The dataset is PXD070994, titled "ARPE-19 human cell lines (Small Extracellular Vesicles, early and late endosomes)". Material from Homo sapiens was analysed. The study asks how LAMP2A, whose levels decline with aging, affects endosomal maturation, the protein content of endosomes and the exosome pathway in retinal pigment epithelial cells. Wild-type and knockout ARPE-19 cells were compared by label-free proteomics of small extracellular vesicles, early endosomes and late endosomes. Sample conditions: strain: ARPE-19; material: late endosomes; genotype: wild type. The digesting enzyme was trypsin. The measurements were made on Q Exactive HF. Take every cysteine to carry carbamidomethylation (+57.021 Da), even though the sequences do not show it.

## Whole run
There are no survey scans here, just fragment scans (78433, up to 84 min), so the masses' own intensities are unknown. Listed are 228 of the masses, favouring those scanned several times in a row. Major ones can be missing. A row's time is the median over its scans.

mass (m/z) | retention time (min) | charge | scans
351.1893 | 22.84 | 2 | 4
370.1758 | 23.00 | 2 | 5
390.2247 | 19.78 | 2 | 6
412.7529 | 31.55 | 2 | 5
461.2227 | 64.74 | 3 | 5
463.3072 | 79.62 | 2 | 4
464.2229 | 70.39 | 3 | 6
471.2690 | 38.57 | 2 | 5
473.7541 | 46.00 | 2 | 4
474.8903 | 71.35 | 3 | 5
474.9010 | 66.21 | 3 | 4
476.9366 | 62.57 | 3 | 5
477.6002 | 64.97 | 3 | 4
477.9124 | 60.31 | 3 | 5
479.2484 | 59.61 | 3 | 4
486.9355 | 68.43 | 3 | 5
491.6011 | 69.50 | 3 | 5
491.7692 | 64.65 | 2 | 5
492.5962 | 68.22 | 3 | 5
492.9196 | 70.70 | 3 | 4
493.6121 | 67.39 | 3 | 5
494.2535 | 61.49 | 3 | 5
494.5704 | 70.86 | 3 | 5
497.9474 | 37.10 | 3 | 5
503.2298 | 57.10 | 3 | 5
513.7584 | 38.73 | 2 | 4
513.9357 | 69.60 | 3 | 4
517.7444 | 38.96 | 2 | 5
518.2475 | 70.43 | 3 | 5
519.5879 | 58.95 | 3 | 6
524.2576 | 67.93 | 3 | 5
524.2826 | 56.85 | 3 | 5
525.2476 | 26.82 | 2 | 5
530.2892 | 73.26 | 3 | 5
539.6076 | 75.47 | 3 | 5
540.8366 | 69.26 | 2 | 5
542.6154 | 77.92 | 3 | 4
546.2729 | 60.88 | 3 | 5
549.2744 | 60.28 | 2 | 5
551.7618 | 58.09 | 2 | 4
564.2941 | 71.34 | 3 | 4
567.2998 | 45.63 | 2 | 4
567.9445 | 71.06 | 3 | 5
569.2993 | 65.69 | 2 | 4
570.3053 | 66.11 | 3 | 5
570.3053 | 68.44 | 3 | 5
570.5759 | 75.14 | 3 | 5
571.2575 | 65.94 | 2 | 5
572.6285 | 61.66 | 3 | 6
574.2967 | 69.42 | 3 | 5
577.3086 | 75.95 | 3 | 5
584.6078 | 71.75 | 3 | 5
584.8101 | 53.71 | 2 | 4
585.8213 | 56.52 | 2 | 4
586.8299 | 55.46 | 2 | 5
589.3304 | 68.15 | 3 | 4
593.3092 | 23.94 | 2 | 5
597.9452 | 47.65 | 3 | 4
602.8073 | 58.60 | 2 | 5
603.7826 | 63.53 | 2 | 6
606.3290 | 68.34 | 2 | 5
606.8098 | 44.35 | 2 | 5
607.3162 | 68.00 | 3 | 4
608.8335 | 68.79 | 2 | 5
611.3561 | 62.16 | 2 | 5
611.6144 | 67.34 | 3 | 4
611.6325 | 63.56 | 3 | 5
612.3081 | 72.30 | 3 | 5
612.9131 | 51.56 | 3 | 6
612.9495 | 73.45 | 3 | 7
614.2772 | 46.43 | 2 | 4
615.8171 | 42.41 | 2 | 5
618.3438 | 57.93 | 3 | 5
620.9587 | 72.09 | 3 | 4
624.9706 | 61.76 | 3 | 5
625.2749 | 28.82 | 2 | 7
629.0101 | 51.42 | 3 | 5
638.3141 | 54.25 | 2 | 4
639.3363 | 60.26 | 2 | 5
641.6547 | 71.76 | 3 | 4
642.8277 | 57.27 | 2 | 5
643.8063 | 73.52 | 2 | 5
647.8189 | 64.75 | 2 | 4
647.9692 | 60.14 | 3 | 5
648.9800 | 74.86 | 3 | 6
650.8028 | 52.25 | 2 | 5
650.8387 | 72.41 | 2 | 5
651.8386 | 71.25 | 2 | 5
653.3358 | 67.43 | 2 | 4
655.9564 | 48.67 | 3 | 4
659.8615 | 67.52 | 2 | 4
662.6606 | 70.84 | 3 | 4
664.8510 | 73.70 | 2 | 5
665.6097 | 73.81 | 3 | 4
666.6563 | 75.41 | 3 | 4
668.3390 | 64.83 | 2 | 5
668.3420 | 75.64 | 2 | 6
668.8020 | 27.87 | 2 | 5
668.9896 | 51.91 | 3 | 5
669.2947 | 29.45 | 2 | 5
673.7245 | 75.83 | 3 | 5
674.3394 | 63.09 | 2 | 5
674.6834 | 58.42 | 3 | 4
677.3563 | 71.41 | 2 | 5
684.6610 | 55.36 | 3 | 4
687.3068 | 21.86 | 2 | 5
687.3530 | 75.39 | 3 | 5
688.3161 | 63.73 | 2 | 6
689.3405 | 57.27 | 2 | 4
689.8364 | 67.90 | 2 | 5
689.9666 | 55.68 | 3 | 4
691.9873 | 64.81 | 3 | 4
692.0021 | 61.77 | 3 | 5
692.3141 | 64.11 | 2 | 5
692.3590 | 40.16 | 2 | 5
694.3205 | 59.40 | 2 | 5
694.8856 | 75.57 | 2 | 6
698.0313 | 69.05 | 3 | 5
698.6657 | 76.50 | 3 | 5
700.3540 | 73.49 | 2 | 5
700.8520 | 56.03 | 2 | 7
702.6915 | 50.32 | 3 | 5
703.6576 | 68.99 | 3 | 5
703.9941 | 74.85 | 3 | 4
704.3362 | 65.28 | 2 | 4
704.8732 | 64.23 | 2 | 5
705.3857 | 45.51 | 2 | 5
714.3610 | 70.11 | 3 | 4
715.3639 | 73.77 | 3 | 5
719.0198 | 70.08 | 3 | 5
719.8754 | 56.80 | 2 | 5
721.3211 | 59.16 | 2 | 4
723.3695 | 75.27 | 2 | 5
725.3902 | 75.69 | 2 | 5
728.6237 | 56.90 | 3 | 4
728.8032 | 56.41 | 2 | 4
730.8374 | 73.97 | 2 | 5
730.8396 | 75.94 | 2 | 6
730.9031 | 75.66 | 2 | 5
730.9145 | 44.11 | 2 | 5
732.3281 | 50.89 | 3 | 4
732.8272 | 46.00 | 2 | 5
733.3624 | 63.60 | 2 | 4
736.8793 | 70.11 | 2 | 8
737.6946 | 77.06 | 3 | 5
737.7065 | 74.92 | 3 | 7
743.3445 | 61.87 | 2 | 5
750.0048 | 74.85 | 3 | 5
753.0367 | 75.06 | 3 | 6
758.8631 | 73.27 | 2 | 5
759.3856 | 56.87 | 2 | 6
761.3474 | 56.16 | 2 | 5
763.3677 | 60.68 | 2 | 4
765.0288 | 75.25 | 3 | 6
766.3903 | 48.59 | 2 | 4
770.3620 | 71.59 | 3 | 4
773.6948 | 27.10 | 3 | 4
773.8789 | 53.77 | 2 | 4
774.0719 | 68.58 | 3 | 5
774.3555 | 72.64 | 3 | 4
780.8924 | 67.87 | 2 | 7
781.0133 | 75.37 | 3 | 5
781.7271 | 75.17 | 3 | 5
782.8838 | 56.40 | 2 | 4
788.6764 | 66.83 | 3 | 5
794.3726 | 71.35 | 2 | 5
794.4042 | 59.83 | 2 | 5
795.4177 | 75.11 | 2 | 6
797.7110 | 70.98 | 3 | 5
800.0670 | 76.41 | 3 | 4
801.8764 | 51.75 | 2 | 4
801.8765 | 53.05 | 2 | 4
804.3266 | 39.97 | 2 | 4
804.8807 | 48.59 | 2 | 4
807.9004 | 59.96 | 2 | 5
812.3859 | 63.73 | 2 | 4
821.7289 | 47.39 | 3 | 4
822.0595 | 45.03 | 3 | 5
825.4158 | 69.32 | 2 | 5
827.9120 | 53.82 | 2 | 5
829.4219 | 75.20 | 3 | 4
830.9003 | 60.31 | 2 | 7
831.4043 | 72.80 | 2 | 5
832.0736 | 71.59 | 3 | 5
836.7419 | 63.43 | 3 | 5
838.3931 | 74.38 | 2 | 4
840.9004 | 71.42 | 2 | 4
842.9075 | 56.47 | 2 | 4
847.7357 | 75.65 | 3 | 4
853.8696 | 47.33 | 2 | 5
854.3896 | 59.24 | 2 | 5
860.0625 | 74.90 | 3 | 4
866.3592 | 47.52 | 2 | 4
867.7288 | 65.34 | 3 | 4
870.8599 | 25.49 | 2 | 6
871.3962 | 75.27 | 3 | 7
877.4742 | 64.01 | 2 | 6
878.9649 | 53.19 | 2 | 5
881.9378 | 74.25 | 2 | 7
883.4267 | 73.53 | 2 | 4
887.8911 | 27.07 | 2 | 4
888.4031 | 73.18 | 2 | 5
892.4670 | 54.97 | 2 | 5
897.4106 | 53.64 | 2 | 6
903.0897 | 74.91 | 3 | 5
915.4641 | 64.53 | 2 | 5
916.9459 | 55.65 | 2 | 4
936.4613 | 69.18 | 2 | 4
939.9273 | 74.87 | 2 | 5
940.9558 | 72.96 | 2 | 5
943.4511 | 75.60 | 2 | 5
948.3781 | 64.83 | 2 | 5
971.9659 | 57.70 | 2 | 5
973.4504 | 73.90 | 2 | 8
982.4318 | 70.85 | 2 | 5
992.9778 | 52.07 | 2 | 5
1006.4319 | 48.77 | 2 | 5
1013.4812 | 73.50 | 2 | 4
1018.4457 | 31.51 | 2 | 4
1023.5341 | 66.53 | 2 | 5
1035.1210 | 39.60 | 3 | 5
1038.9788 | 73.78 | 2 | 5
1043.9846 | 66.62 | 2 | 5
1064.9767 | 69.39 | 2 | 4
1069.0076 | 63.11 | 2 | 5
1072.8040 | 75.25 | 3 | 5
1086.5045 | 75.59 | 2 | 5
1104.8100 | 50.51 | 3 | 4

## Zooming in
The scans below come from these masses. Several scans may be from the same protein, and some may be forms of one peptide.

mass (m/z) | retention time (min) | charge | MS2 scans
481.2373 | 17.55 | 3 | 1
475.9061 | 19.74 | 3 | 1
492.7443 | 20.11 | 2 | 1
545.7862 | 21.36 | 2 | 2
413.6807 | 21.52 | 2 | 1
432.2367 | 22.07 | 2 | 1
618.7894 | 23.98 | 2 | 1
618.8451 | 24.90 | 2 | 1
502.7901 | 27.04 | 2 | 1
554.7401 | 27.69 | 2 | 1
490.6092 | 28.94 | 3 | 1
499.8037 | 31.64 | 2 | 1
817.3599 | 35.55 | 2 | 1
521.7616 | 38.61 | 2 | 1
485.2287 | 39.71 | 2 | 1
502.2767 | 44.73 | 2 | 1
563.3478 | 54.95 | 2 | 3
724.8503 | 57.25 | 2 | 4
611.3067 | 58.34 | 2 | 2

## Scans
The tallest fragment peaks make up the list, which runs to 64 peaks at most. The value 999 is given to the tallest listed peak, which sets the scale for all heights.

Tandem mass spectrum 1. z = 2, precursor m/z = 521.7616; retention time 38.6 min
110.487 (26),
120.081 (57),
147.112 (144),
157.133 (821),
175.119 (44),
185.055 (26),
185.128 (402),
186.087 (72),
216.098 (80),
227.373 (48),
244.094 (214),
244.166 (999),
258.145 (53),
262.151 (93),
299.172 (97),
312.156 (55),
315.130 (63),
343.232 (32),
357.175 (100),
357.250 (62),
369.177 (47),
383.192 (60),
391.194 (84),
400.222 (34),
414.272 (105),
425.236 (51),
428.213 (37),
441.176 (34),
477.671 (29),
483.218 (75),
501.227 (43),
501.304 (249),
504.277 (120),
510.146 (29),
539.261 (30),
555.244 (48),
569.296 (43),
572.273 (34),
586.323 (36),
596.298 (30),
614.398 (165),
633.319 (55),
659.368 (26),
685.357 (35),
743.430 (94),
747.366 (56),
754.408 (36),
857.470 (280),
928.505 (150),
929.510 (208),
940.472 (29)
Best hit: [Gln->pyro-Glu]-QALNEIESR
Confidence in the match: 90%
Other possibilities: none
Source protein: Syntaxin-2 (STX2, P32856)
Identified fragments: 175.119 [y1] | 262.151 [y2] | 391.194 [y3] | 504.277 [y4] | 633.319 [y5] | 747.366 [y6]
Apparently also in the isolation window: LANELSGLPK/2 at m/z 521.30, with 147.112 [y1] | 185.128 [b2] | 244.166 [y2] | 299.172 [b3] | 357.250 [y3] | 414.272 [y4] | 428.213 [b4] | 501.304 [y5] | 743.430 [y7] | 857.470 [y8] | 928.505 [y9]

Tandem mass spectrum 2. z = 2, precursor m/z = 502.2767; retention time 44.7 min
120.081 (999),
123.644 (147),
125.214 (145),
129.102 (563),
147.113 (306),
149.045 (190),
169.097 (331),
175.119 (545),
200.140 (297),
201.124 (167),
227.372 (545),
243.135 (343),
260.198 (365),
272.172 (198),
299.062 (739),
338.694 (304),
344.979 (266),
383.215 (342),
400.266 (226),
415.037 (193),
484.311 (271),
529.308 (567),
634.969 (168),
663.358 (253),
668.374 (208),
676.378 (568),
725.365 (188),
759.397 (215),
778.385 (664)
Best hit: unidentified

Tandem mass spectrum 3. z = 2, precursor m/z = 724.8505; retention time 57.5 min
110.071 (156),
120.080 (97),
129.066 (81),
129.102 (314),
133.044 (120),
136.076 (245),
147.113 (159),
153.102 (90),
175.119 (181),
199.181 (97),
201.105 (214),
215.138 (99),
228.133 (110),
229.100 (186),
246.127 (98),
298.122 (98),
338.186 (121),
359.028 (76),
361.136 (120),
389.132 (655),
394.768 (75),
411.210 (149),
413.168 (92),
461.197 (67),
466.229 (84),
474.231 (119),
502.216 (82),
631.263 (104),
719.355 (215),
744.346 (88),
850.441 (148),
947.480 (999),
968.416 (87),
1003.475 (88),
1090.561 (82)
Best hit: none found

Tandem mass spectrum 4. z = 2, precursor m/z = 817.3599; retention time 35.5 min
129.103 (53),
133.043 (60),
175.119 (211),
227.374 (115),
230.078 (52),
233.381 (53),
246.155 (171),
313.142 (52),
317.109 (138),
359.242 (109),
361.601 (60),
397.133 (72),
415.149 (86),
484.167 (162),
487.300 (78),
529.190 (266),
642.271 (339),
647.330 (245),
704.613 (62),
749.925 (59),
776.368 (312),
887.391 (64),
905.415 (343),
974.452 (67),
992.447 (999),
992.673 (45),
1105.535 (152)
Best hit: [Gln->pyro-Glu]-QTSDNLSEECQLAR
Confidence in the match: 99%
Other possibilities: none
Source protein: Aftiphilin (AFTPH, Q6ULP2)
Identified fragments: 175.119 [y1] | 246.155 [y2] | 359.242 [y3] | 487.300 [y4] | 647.330 [y5] | 776.368 [y6] | 905.415 [y7] | 992.447 [y8] | 1105.535 [y9] | 415.149 [b4] | 529.190 [b5] | 642.271 [b6] | 887.391 [y7-H2O] | 974.452 [y8-H2O] | 397.133 [b4-H2O] | 230.078 [internal DN] | 317.109 [internal SDN] | 133.043 [imm. C(cam)]

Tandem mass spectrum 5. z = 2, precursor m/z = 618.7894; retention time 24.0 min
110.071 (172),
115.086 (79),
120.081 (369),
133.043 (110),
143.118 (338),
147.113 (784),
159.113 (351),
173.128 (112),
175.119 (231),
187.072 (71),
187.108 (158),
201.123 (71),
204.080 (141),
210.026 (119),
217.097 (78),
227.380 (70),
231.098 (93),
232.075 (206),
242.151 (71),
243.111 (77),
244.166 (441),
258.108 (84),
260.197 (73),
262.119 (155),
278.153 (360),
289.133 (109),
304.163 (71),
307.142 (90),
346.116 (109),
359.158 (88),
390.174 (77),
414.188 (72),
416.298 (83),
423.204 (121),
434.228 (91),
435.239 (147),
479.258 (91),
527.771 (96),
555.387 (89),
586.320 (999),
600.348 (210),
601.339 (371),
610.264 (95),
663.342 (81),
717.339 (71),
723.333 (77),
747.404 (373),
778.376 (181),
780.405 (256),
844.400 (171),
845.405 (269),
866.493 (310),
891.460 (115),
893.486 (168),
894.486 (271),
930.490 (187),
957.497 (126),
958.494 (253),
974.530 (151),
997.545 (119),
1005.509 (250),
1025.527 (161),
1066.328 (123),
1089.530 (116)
Best hit: ACNLDDICKK
Confidence in the match: 98%
Other possibilities: none
Source protein: GDNF family receptor alpha-1 (GFRA1, P56159)
Identified fragments: 147.113 [y1] | 435.239 [y3] | 778.376 [y6] | 891.460 [y7] | 1005.509 [y8] | 232.075 [b2] | 346.116 [b3] | 204.080 [a2] | 133.043 [imm. C(cam)]

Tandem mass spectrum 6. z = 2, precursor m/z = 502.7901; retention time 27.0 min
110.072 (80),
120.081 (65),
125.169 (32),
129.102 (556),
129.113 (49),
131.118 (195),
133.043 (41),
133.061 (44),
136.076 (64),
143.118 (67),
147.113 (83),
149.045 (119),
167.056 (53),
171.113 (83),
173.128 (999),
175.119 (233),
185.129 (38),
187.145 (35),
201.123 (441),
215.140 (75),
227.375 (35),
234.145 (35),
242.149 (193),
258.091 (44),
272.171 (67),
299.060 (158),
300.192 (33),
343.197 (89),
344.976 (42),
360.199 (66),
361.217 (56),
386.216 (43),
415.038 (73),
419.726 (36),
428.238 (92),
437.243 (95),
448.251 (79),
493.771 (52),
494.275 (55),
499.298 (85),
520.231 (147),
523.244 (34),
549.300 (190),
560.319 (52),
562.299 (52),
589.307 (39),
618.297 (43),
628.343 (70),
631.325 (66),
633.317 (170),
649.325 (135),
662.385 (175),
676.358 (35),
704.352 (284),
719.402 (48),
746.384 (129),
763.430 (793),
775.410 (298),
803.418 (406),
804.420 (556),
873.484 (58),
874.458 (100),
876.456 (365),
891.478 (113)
Best hit: IQTLTSSVR
Confidence in the match: 99%
Other possibilities: none
Source protein: NADPH--cytochrome P450 reductase (POR, P16435)
Identified fragments: 175.119 [y1] | 361.217 [y3] | 448.251 [y4] | 549.300 [y5] | 662.385 [y6] | 763.430 [y7] | 891.478 [y8] | 242.149 [b2] | 343.197 [b3] | 873.484 [y8-H2O] | 874.458 [y8-NH3] | 437.243 [y8-H2O 2+] | 494.275 [precursor-NH3 2+] | 129.113 [imm. R]
Apparently also in the isolation window: TVVALCGQR/2 at m/z 502.27, with 201.123 [b2] | 300.192 [b3] | 360.199 [y3] | 520.231 [y4] | 633.317 [y5] | 704.352 [y6] | 803.418 [y7]

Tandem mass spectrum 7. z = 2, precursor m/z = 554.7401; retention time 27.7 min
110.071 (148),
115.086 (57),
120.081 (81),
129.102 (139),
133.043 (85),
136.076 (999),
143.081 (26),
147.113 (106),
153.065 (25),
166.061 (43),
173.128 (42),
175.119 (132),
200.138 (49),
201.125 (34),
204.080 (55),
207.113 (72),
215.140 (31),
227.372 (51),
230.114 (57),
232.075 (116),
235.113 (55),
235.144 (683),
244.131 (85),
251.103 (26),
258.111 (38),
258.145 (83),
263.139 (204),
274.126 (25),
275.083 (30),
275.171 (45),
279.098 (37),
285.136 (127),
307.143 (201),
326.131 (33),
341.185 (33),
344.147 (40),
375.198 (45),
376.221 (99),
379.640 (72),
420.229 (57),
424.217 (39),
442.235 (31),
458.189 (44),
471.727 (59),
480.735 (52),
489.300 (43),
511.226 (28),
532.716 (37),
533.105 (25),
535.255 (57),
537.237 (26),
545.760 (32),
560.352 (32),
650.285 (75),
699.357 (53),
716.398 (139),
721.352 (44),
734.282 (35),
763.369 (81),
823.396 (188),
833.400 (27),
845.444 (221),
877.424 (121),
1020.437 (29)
Relative to scan 5, this peptide measures about 128.10 Da lighter. The peaks in common include that scan's b2 and y1. Shifted by that mass: scan 5's y3 to 307.143 (y2 here), y6 to 650.285 (y5 here), y7 to 763.369 (y6 here), y8 to 877.424 (y7 here).
Best hit: ACNLDDICK
Confidence in the match: 90%
Other possibilities: none
Source protein: GDNF family receptor alpha-1 (GFRA1, P56159)
Identified fragments: 147.113 [y1] | 307.143 [y2] | 420.229 [y3] | 535.255 [y4] | 650.285 [y5] | 763.369 [y6] | 877.424 [y7] | 232.075 [b2] | 129.102 [y1-H2O] | 204.080 [a2] | 133.043 [imm. C(cam)]

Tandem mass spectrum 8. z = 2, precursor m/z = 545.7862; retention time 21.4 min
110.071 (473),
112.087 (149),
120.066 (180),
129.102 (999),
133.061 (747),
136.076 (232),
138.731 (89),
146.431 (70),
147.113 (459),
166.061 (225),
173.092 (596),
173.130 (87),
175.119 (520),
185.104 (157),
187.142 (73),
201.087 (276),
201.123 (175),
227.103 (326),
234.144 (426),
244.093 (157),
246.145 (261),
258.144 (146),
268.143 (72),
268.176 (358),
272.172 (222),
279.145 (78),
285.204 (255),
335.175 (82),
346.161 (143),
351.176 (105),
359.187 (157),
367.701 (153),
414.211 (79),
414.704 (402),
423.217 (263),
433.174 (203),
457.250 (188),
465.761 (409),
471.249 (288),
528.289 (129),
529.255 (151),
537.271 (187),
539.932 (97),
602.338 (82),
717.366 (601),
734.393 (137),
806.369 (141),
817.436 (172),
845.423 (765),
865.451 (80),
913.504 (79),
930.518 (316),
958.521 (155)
Best hit: KRPGYDQLN
Confidence in the match: 99%
Other possibilities: none
Source protein: Cystinosin (CTNS, O60931)
Identified fragments: 133.061 [y1] | 246.145 [y2] | 806.369 [y7] | 285.204 [b2] | 602.338 [b5] | 717.366 [b6] | 359.187 [b6 2+] | 845.423 [b7] | 423.217 [b7 2+] | 958.521 [b8] | 268.176 [b2-NH3] | 414.211 [b7-H2O 2+] | 414.704 [b7-NH3 2+] | 471.249 [b8-NH3 2+] | 817.436 [a7] | 930.518 [a8] | 537.271 [precursor-NH3 2+] | 433.174 [internal PGYD] | 112.087 [imm. R-NH3] | 136.076 [imm. Y]

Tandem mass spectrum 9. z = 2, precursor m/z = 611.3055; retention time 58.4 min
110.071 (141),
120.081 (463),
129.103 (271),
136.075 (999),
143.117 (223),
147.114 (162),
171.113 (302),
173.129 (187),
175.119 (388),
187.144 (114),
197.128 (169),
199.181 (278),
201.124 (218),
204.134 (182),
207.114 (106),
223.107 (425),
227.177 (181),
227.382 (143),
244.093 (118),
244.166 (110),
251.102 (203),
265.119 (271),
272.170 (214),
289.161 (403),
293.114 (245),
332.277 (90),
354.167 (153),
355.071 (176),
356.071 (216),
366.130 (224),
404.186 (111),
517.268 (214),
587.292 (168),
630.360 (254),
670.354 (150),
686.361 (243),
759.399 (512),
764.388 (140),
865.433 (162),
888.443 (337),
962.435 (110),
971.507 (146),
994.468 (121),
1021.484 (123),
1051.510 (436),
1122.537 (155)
Best hit: VAYEELLDNR
Confidence in the match: 90%
Other possibilities: none
Source protein: Isoform 3 of Seizure 6-like protein 2 (SEZ6L2, Q6UXD5-3) (or a close relative)
Identified fragments: 175.119 [y1] | 289.161 [y2] | 404.186 [y3] | 517.268 [y4] | 630.360 [y5] | 759.399 [y6] | 888.443 [y7] | 1051.510 [y8] | 1122.537 [y9] | 171.113 [b2] | 143.117 [a2] | 199.181 [internal LL-CO] | 227.177 [internal LL] | 265.119 [internal YE-CO] | 293.114 [internal YE] | 136.075 [imm. Y]

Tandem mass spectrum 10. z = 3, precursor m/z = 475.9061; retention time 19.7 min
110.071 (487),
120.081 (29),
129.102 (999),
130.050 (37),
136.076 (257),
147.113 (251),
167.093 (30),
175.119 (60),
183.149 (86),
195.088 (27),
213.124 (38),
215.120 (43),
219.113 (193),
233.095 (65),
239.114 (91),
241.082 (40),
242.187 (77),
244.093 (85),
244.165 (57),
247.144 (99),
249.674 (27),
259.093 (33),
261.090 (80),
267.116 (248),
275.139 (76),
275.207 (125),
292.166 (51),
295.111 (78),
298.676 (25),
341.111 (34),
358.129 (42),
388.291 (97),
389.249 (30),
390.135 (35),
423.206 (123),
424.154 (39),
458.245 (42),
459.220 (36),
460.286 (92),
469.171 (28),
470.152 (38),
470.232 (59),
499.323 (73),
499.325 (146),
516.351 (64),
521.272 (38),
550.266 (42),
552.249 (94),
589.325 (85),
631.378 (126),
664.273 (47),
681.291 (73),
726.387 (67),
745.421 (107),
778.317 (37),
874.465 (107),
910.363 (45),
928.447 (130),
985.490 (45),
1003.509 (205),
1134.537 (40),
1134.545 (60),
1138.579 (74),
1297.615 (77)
Best hit: KYMEENDQLKK
Confidence in the match: 99%
Other possibilities: none
Source protein: B-cell receptor-associated protein 31 (BCAP31, P51572)
Identified fragments: 147.113 [y1] | 275.207 [y2] | 388.291 [y3] | 516.351 [y4] | 631.378 [y5] | 745.421 [y6] | 874.465 [y7] | 1003.509 [y8] | 1134.545 [y9] | 1297.615 [y10] | 292.166 [b2] | 423.206 [b3] | 552.249 [b4] | 681.291 [b5] | 910.363 [b7] | 129.102 [y1-H2O] | 499.325 [y4-NH3] | 985.490 [y8-H2O] | 275.139 [b2-NH3] | 470.232 [precursor-NH3 3+] | 390.135 [internal MEE] | 424.154 [internal YME] | 136.076 [imm. Y]

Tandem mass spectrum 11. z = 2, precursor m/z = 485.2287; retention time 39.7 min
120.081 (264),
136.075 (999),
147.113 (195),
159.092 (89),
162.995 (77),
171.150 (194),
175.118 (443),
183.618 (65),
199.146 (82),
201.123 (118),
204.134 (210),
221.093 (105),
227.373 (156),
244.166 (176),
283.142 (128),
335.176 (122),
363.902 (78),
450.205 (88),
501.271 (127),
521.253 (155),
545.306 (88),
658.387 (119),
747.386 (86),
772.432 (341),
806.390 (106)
Best hit: YGEVWMGK
Confidence in the match: 99%
Other possibilities: none
Source protein: Bone morphogenetic protein receptor type-1A (BMPR1A, P36894) (or a close relative)
Identified fragments: 147.113 [y1] | 204.134 [y2] | 335.176 [y3] | 521.253 [y4] | 806.390 [y7] | 221.093 [b2] | 136.075 [imm. Y] | 159.092 [imm. W]

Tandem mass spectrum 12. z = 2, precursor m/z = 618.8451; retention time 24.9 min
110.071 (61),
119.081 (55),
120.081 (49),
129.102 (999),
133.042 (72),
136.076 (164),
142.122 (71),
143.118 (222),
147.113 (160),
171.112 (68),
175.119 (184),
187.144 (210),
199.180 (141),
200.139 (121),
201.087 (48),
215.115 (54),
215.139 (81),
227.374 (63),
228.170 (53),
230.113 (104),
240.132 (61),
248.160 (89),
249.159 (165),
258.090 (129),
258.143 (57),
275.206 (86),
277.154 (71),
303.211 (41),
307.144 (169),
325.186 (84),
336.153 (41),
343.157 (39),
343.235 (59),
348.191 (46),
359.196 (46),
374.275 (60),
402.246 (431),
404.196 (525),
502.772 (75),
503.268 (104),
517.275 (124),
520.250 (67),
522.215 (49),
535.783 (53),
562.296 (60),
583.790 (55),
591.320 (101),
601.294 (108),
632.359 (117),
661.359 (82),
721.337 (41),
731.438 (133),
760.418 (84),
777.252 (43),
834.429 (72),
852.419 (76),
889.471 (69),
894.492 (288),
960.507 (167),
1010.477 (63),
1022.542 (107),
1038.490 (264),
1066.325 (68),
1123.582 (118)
Best hit: ITQYVEEVKK
Confidence in the match: 99%
Other possibilities: none
Source protein: Syntaxin-2 (STX2, P32856)
Identified fragments: 147.113 [y1] | 275.206 [y2] | 374.275 [y3] | 632.359 [y5] | 731.438 [y6] | 894.492 [y7] | 1022.542 [y8] | 1123.582 [y9] | 562.296 [y9 2+] | 215.139 [b2] | 129.102 [y1-H2O] | 502.772 [y8-H2O 2+] | 503.268 [y8-NH3 2+] | 325.186 [b3-H2O] | 187.144 [a2] | 136.076 [imm. Y]

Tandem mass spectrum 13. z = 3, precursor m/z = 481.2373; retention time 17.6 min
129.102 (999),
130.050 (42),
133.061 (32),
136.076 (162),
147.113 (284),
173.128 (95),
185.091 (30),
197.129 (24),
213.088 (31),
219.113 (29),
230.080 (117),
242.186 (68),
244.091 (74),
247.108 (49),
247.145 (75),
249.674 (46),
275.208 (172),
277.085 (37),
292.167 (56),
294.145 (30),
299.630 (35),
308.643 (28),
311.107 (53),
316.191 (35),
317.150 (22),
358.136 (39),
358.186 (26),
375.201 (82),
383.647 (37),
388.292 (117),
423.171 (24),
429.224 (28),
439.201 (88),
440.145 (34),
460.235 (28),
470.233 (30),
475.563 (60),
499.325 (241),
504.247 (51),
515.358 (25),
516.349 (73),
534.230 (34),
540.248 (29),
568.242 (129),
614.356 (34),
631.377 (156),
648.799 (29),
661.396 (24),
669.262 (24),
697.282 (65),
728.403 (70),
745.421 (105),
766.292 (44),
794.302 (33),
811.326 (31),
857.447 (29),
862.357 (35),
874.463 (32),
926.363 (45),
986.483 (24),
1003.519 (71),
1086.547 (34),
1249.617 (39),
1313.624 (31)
Compared with scan 10, the neutral mass is about 15.99 Da heavier. Recurring here: that scan's y1, y2, y3, y4, y5, y6, y7 and y8. Shifted by that mass: scan 10's b3 to 439.201, b4 to 568.242, b5 to 697.282, b7 to 926.363, y10 to 1313.624.
Best hit: KYM[Oxidation]EENDQLKK
Confidence in the match: 99%
Other possibilities: none
Source protein: B-cell receptor-associated protein 31 (BCAP31, P51572)
Identified fragments: 147.113 [y1] | 275.208 [y2] | 388.292 [y3] | 516.349 [y4] | 631.377 [y5] | 316.191 [y5 2+] | 745.421 [y6] | 874.463 [y7] | 1003.519 [y8] | 1313.624 [y10] | 292.167 [b2] | 439.201 [b3] | 568.242 [b4] | 697.282 [b5] | 811.326 [b6] | 926.363 [b7] | 129.102 [y1-H2O] | 499.325 [y4-NH3] | 614.356 [y5-NH3] | 728.403 [y6-NH3] | 857.447 [y7-NH3] | 429.224 [y7-NH3 2+] | 986.483 [y8-NH3] | 1086.547 [y9-CH4SO] | 648.799 [y10-NH3 2+] | 375.201 [b3-CH4SO] | 504.247 [b4-CH4SO] | 794.302 [b6-NH3] | 862.357 [b7-CH4SO] | 540.248 [a4] | 475.563 [precursor-NH3 3+] | 242.186 [internal LK] | 244.091 [internal EN] | 277.085 [internal M[Oxidation]E] | 311.107 [internal YM[Oxidation]] | 358.136 [internal NDQ] | 440.145 [internal YM[Oxidation]E] | 136.076 [imm. Y]

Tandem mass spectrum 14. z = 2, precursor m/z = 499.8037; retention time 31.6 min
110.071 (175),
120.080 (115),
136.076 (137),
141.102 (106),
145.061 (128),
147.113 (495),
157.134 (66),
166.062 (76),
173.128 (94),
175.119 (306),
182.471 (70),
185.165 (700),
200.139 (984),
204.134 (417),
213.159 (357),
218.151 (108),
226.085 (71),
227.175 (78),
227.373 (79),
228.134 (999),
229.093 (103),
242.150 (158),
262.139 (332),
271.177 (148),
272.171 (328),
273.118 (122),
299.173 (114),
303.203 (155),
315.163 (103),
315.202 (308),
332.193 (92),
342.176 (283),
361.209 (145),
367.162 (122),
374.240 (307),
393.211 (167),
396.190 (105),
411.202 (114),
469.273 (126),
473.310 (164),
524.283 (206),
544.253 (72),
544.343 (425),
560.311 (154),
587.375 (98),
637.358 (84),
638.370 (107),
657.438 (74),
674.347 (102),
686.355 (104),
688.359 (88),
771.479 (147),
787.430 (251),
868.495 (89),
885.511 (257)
Best hit: INNIAVAVGK
Confidence in the match: 99%
Other possibilities: none
Source protein: Integral membrane protein GPR180 (GPR180, Q86V85)
Identified fragments: 147.113 [y1] | 204.134 [y2] | 303.203 [y3] | 374.240 [y4] | 473.310 [y5] | 544.343 [y6] | 771.479 [y8] | 885.511 [y9] | 228.134 [b2] | 342.176 [b3] | 868.495 [y9-NH3] | 200.139 [a2] | 229.093 [internal NN] | 242.150 [internal AVA] | 299.173 [internal NIA]

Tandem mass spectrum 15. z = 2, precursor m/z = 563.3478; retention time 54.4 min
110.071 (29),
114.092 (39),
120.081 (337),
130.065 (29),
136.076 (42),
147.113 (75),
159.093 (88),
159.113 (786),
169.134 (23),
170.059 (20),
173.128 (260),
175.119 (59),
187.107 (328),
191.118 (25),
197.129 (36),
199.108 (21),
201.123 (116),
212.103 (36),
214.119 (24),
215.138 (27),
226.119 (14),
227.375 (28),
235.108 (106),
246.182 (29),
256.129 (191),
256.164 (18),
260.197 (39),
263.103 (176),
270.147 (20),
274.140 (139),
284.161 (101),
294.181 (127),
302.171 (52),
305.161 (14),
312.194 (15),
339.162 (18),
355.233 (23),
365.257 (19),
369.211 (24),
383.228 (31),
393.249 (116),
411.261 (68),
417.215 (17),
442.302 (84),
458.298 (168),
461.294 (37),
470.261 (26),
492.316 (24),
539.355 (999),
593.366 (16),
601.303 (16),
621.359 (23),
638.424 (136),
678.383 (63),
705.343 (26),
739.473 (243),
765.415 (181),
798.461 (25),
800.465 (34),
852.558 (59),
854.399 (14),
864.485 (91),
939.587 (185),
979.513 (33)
Best hit: SVSLTVPPVVK
Confidence in the match: 99%
Other possibilities: none
Source protein: Cystinosin (CTNS, O60931)
Identified fragments: 147.113 [y1] | 246.182 [y2] | 442.302 [y4] | 539.355 [y5] | 638.424 [y6] | 739.473 [y7] | 852.558 [y8] | 939.587 [y9] | 187.107 [b2] | 274.140 [b3] | 461.294 [y9-H2O 2+] | 256.129 [b3-H2O] | 369.211 [b4-H2O] | 470.261 [b5-H2O] | 159.113 [a2] | 169.134 [internal VP-CO] | 173.128 [internal SL-CO] | 197.129 [internal VP] | 201.123 [internal SL] | 215.138 [internal LT] | 284.161 [internal SLT-H2O] | 294.181 [internal VPP] | 302.171 [internal SLT] | 393.249 [internal VPPV] | 411.261 [internal LTVP]

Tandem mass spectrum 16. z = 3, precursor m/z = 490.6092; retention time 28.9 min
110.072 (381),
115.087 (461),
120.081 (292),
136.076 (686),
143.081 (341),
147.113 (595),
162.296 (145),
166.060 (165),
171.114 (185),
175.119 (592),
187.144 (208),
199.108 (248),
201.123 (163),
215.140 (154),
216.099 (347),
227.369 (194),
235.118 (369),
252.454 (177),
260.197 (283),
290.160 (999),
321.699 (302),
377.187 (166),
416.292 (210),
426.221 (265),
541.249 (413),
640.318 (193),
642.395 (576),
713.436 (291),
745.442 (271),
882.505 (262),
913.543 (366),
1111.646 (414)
Best hit: AASQPTSLAPEKLR picked at isotope +1
Confidence in the match: 99%
Other possibilities: none
Source protein: Membrane-bound acylglycerophosphatidylinositol O-acyltransferase MBOAT7 (MBOAT7, Q96N66)
Identified fragments: 175.119 [y1] | 416.292 [y3] | 642.395 [y5] | 321.699 [y5 2+] | 713.436 [y6] | 913.543 [y8] | 1111.646 [y10] | 143.081 [b2] | 115.087 [a2]

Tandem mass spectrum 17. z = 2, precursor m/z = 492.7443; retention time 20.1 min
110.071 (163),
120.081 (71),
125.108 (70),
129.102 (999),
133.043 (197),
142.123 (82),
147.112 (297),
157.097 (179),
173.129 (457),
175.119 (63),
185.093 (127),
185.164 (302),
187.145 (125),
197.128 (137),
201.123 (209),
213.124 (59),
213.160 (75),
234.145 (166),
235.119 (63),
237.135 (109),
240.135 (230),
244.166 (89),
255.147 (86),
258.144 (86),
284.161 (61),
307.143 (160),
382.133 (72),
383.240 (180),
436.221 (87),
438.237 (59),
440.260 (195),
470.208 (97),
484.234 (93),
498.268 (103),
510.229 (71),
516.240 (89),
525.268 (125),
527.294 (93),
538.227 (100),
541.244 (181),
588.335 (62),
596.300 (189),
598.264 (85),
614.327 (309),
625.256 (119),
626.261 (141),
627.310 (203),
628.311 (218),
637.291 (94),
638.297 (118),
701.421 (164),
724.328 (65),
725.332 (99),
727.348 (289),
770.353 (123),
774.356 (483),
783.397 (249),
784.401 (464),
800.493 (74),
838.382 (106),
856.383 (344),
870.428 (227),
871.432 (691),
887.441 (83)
Best hit: KEMASGFSK
Confidence in the match: 99%
Other possibilities: none
Source protein: Membrane-bound acylglycerophosphatidylinositol O-acyltransferase MBOAT7 (MBOAT7, Q96N66)
Identified fragments: 147.112 [y1] | 234.145 [y2] | 438.237 [y4] | 525.268 [y5] | 596.300 [y6] | 727.348 [y7] | 856.383 [y8] | 258.144 [b2] | 838.382 [b8] | 129.102 [y1-H2O] | 240.135 [b2-H2O] | 484.234 [precursor-NH3 2+] | 120.081 [imm. F]
Apparently also in the isolation window: LSGVEDHVK/2 at m/z 492.26, with 201.123 [b2] | 383.240 [y3] | 498.268 [y4] | 627.310 [y5] | 783.397 [y7] | 870.428 [y8]

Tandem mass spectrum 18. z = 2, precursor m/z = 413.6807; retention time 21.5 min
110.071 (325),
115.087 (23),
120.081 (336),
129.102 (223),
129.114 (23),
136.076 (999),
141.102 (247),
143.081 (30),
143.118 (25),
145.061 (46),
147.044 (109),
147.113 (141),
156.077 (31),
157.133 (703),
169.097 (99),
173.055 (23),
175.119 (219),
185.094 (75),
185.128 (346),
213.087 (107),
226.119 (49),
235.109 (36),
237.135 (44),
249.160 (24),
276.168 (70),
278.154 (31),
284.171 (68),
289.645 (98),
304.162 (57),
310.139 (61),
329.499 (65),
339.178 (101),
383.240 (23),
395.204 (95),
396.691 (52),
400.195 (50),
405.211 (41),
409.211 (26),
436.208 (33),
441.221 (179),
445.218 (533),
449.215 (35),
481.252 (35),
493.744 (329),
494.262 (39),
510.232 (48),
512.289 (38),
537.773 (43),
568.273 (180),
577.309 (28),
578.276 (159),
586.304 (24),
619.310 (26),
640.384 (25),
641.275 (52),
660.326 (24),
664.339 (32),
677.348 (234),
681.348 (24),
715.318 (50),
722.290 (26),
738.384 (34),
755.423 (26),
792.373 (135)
Best hit: NAMDGYR
Confidence in the match: 55%
Other possibilities: none
Source protein: Phospholipid-transporting ATPase IG (ATP11C, Q8NB49), if the peptide is right
Identified fragments: 175.119 [y1] | 395.204 [y3] | 510.232 [y4] | 641.275 [y5] | 129.114 [imm. R] | 136.076 [imm. Y]

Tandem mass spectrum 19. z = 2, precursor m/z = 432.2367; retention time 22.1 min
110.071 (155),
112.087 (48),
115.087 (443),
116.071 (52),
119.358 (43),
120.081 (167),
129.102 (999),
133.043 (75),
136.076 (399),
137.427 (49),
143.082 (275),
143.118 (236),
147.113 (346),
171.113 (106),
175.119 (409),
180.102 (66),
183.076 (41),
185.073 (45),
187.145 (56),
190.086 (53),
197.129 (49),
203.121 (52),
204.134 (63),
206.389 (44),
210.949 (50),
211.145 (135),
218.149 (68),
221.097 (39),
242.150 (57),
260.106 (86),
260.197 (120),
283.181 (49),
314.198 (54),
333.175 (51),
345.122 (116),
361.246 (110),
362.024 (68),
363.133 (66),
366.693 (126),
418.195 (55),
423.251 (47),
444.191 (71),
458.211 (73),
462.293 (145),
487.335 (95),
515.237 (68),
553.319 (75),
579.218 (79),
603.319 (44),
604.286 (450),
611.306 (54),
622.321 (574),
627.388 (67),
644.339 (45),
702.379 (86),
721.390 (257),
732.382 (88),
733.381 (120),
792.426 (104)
Best hit: AAVCTTLK
Confidence in the match: 99%
Other possibilities: none
Source protein: Phospholipid-transporting ATPase IG (ATP11C, Q8NB49)
Identified fragments: 147.113 [y1] | 260.197 [y2] | 361.246 [y3] | 462.293 [y4] | 622.321 [y5] | 721.390 [y6] | 792.426 [y7] | 143.082 [b2] | 242.150 [b3] | 604.286 [b6] | 129.102 [y1-H2O] | 115.087 [a2] | 345.122 [internal CTT-H2O] | 363.133 [internal CTT] | 133.043 [imm. C(cam)]

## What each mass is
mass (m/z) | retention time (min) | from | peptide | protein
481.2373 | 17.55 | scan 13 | KYM[Oxidation]EENDQLKK | BCAP31
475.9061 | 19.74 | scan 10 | KYMEENDQLKK | BCAP31
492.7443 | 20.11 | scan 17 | KEMASGFSK | MBOAT7
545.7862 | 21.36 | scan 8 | KRPGYDQLN | CTNS
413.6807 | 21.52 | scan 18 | NAMDGYR (uncertain) | ATP11C, if the peptide is right
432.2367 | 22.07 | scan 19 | AAVCTTLK | ATP11C
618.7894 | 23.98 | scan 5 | ACNLDDICKK | GFRA1
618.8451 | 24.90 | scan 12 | ITQYVEEVKK | STX2
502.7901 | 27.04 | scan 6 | IQTLTSSVR | POR
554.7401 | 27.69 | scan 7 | ACNLDDICK | GFRA1
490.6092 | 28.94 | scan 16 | AASQPTSLAPEKLR picked at isotope +1 | MBOAT7
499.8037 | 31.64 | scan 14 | INNIAVAVGK | GPR180
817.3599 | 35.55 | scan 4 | [Gln->pyro-Glu]-QTSDNLSEECQLAR | AFTPH
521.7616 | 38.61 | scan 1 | [Gln->pyro-Glu]-QALNEIESR | STX2
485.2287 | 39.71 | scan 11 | YGEVWMGK | BMPR1A (or a close relative)
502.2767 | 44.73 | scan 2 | unknown | -
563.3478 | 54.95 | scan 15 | SVSLTVPPVVK | CTNS
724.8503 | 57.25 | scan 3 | unknown | -
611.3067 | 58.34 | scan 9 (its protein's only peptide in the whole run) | VAYEELLDNR | SEZ6L2 (or a close relative) (rests on one peptide)

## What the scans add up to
- Scans 1 and 12: 2 peptides of Syntaxin-2 (STX2, P32856). These scans cover residues 46-55 and 189-197 of its 288 residues.
- Scans 5 and 7: 2 peptides of GDNF family receptor alpha-1 (GFRA1, P56159). These scans cover residues 160-169 of its 465 residues.
- Scans 8 and 15: 2 peptides of Cystinosin (CTNS, O60931). These scans cover residues 23-33 and 359-367 of its 367 residues.
- Scans 16 and 17: 2 peptides of Membrane-bound acylglycerophosphatidylinositol O-acyltransferase MBOAT7 (MBOAT7, Q96N66). These scans cover residues 128-136 and 457-470 of its 472 residues.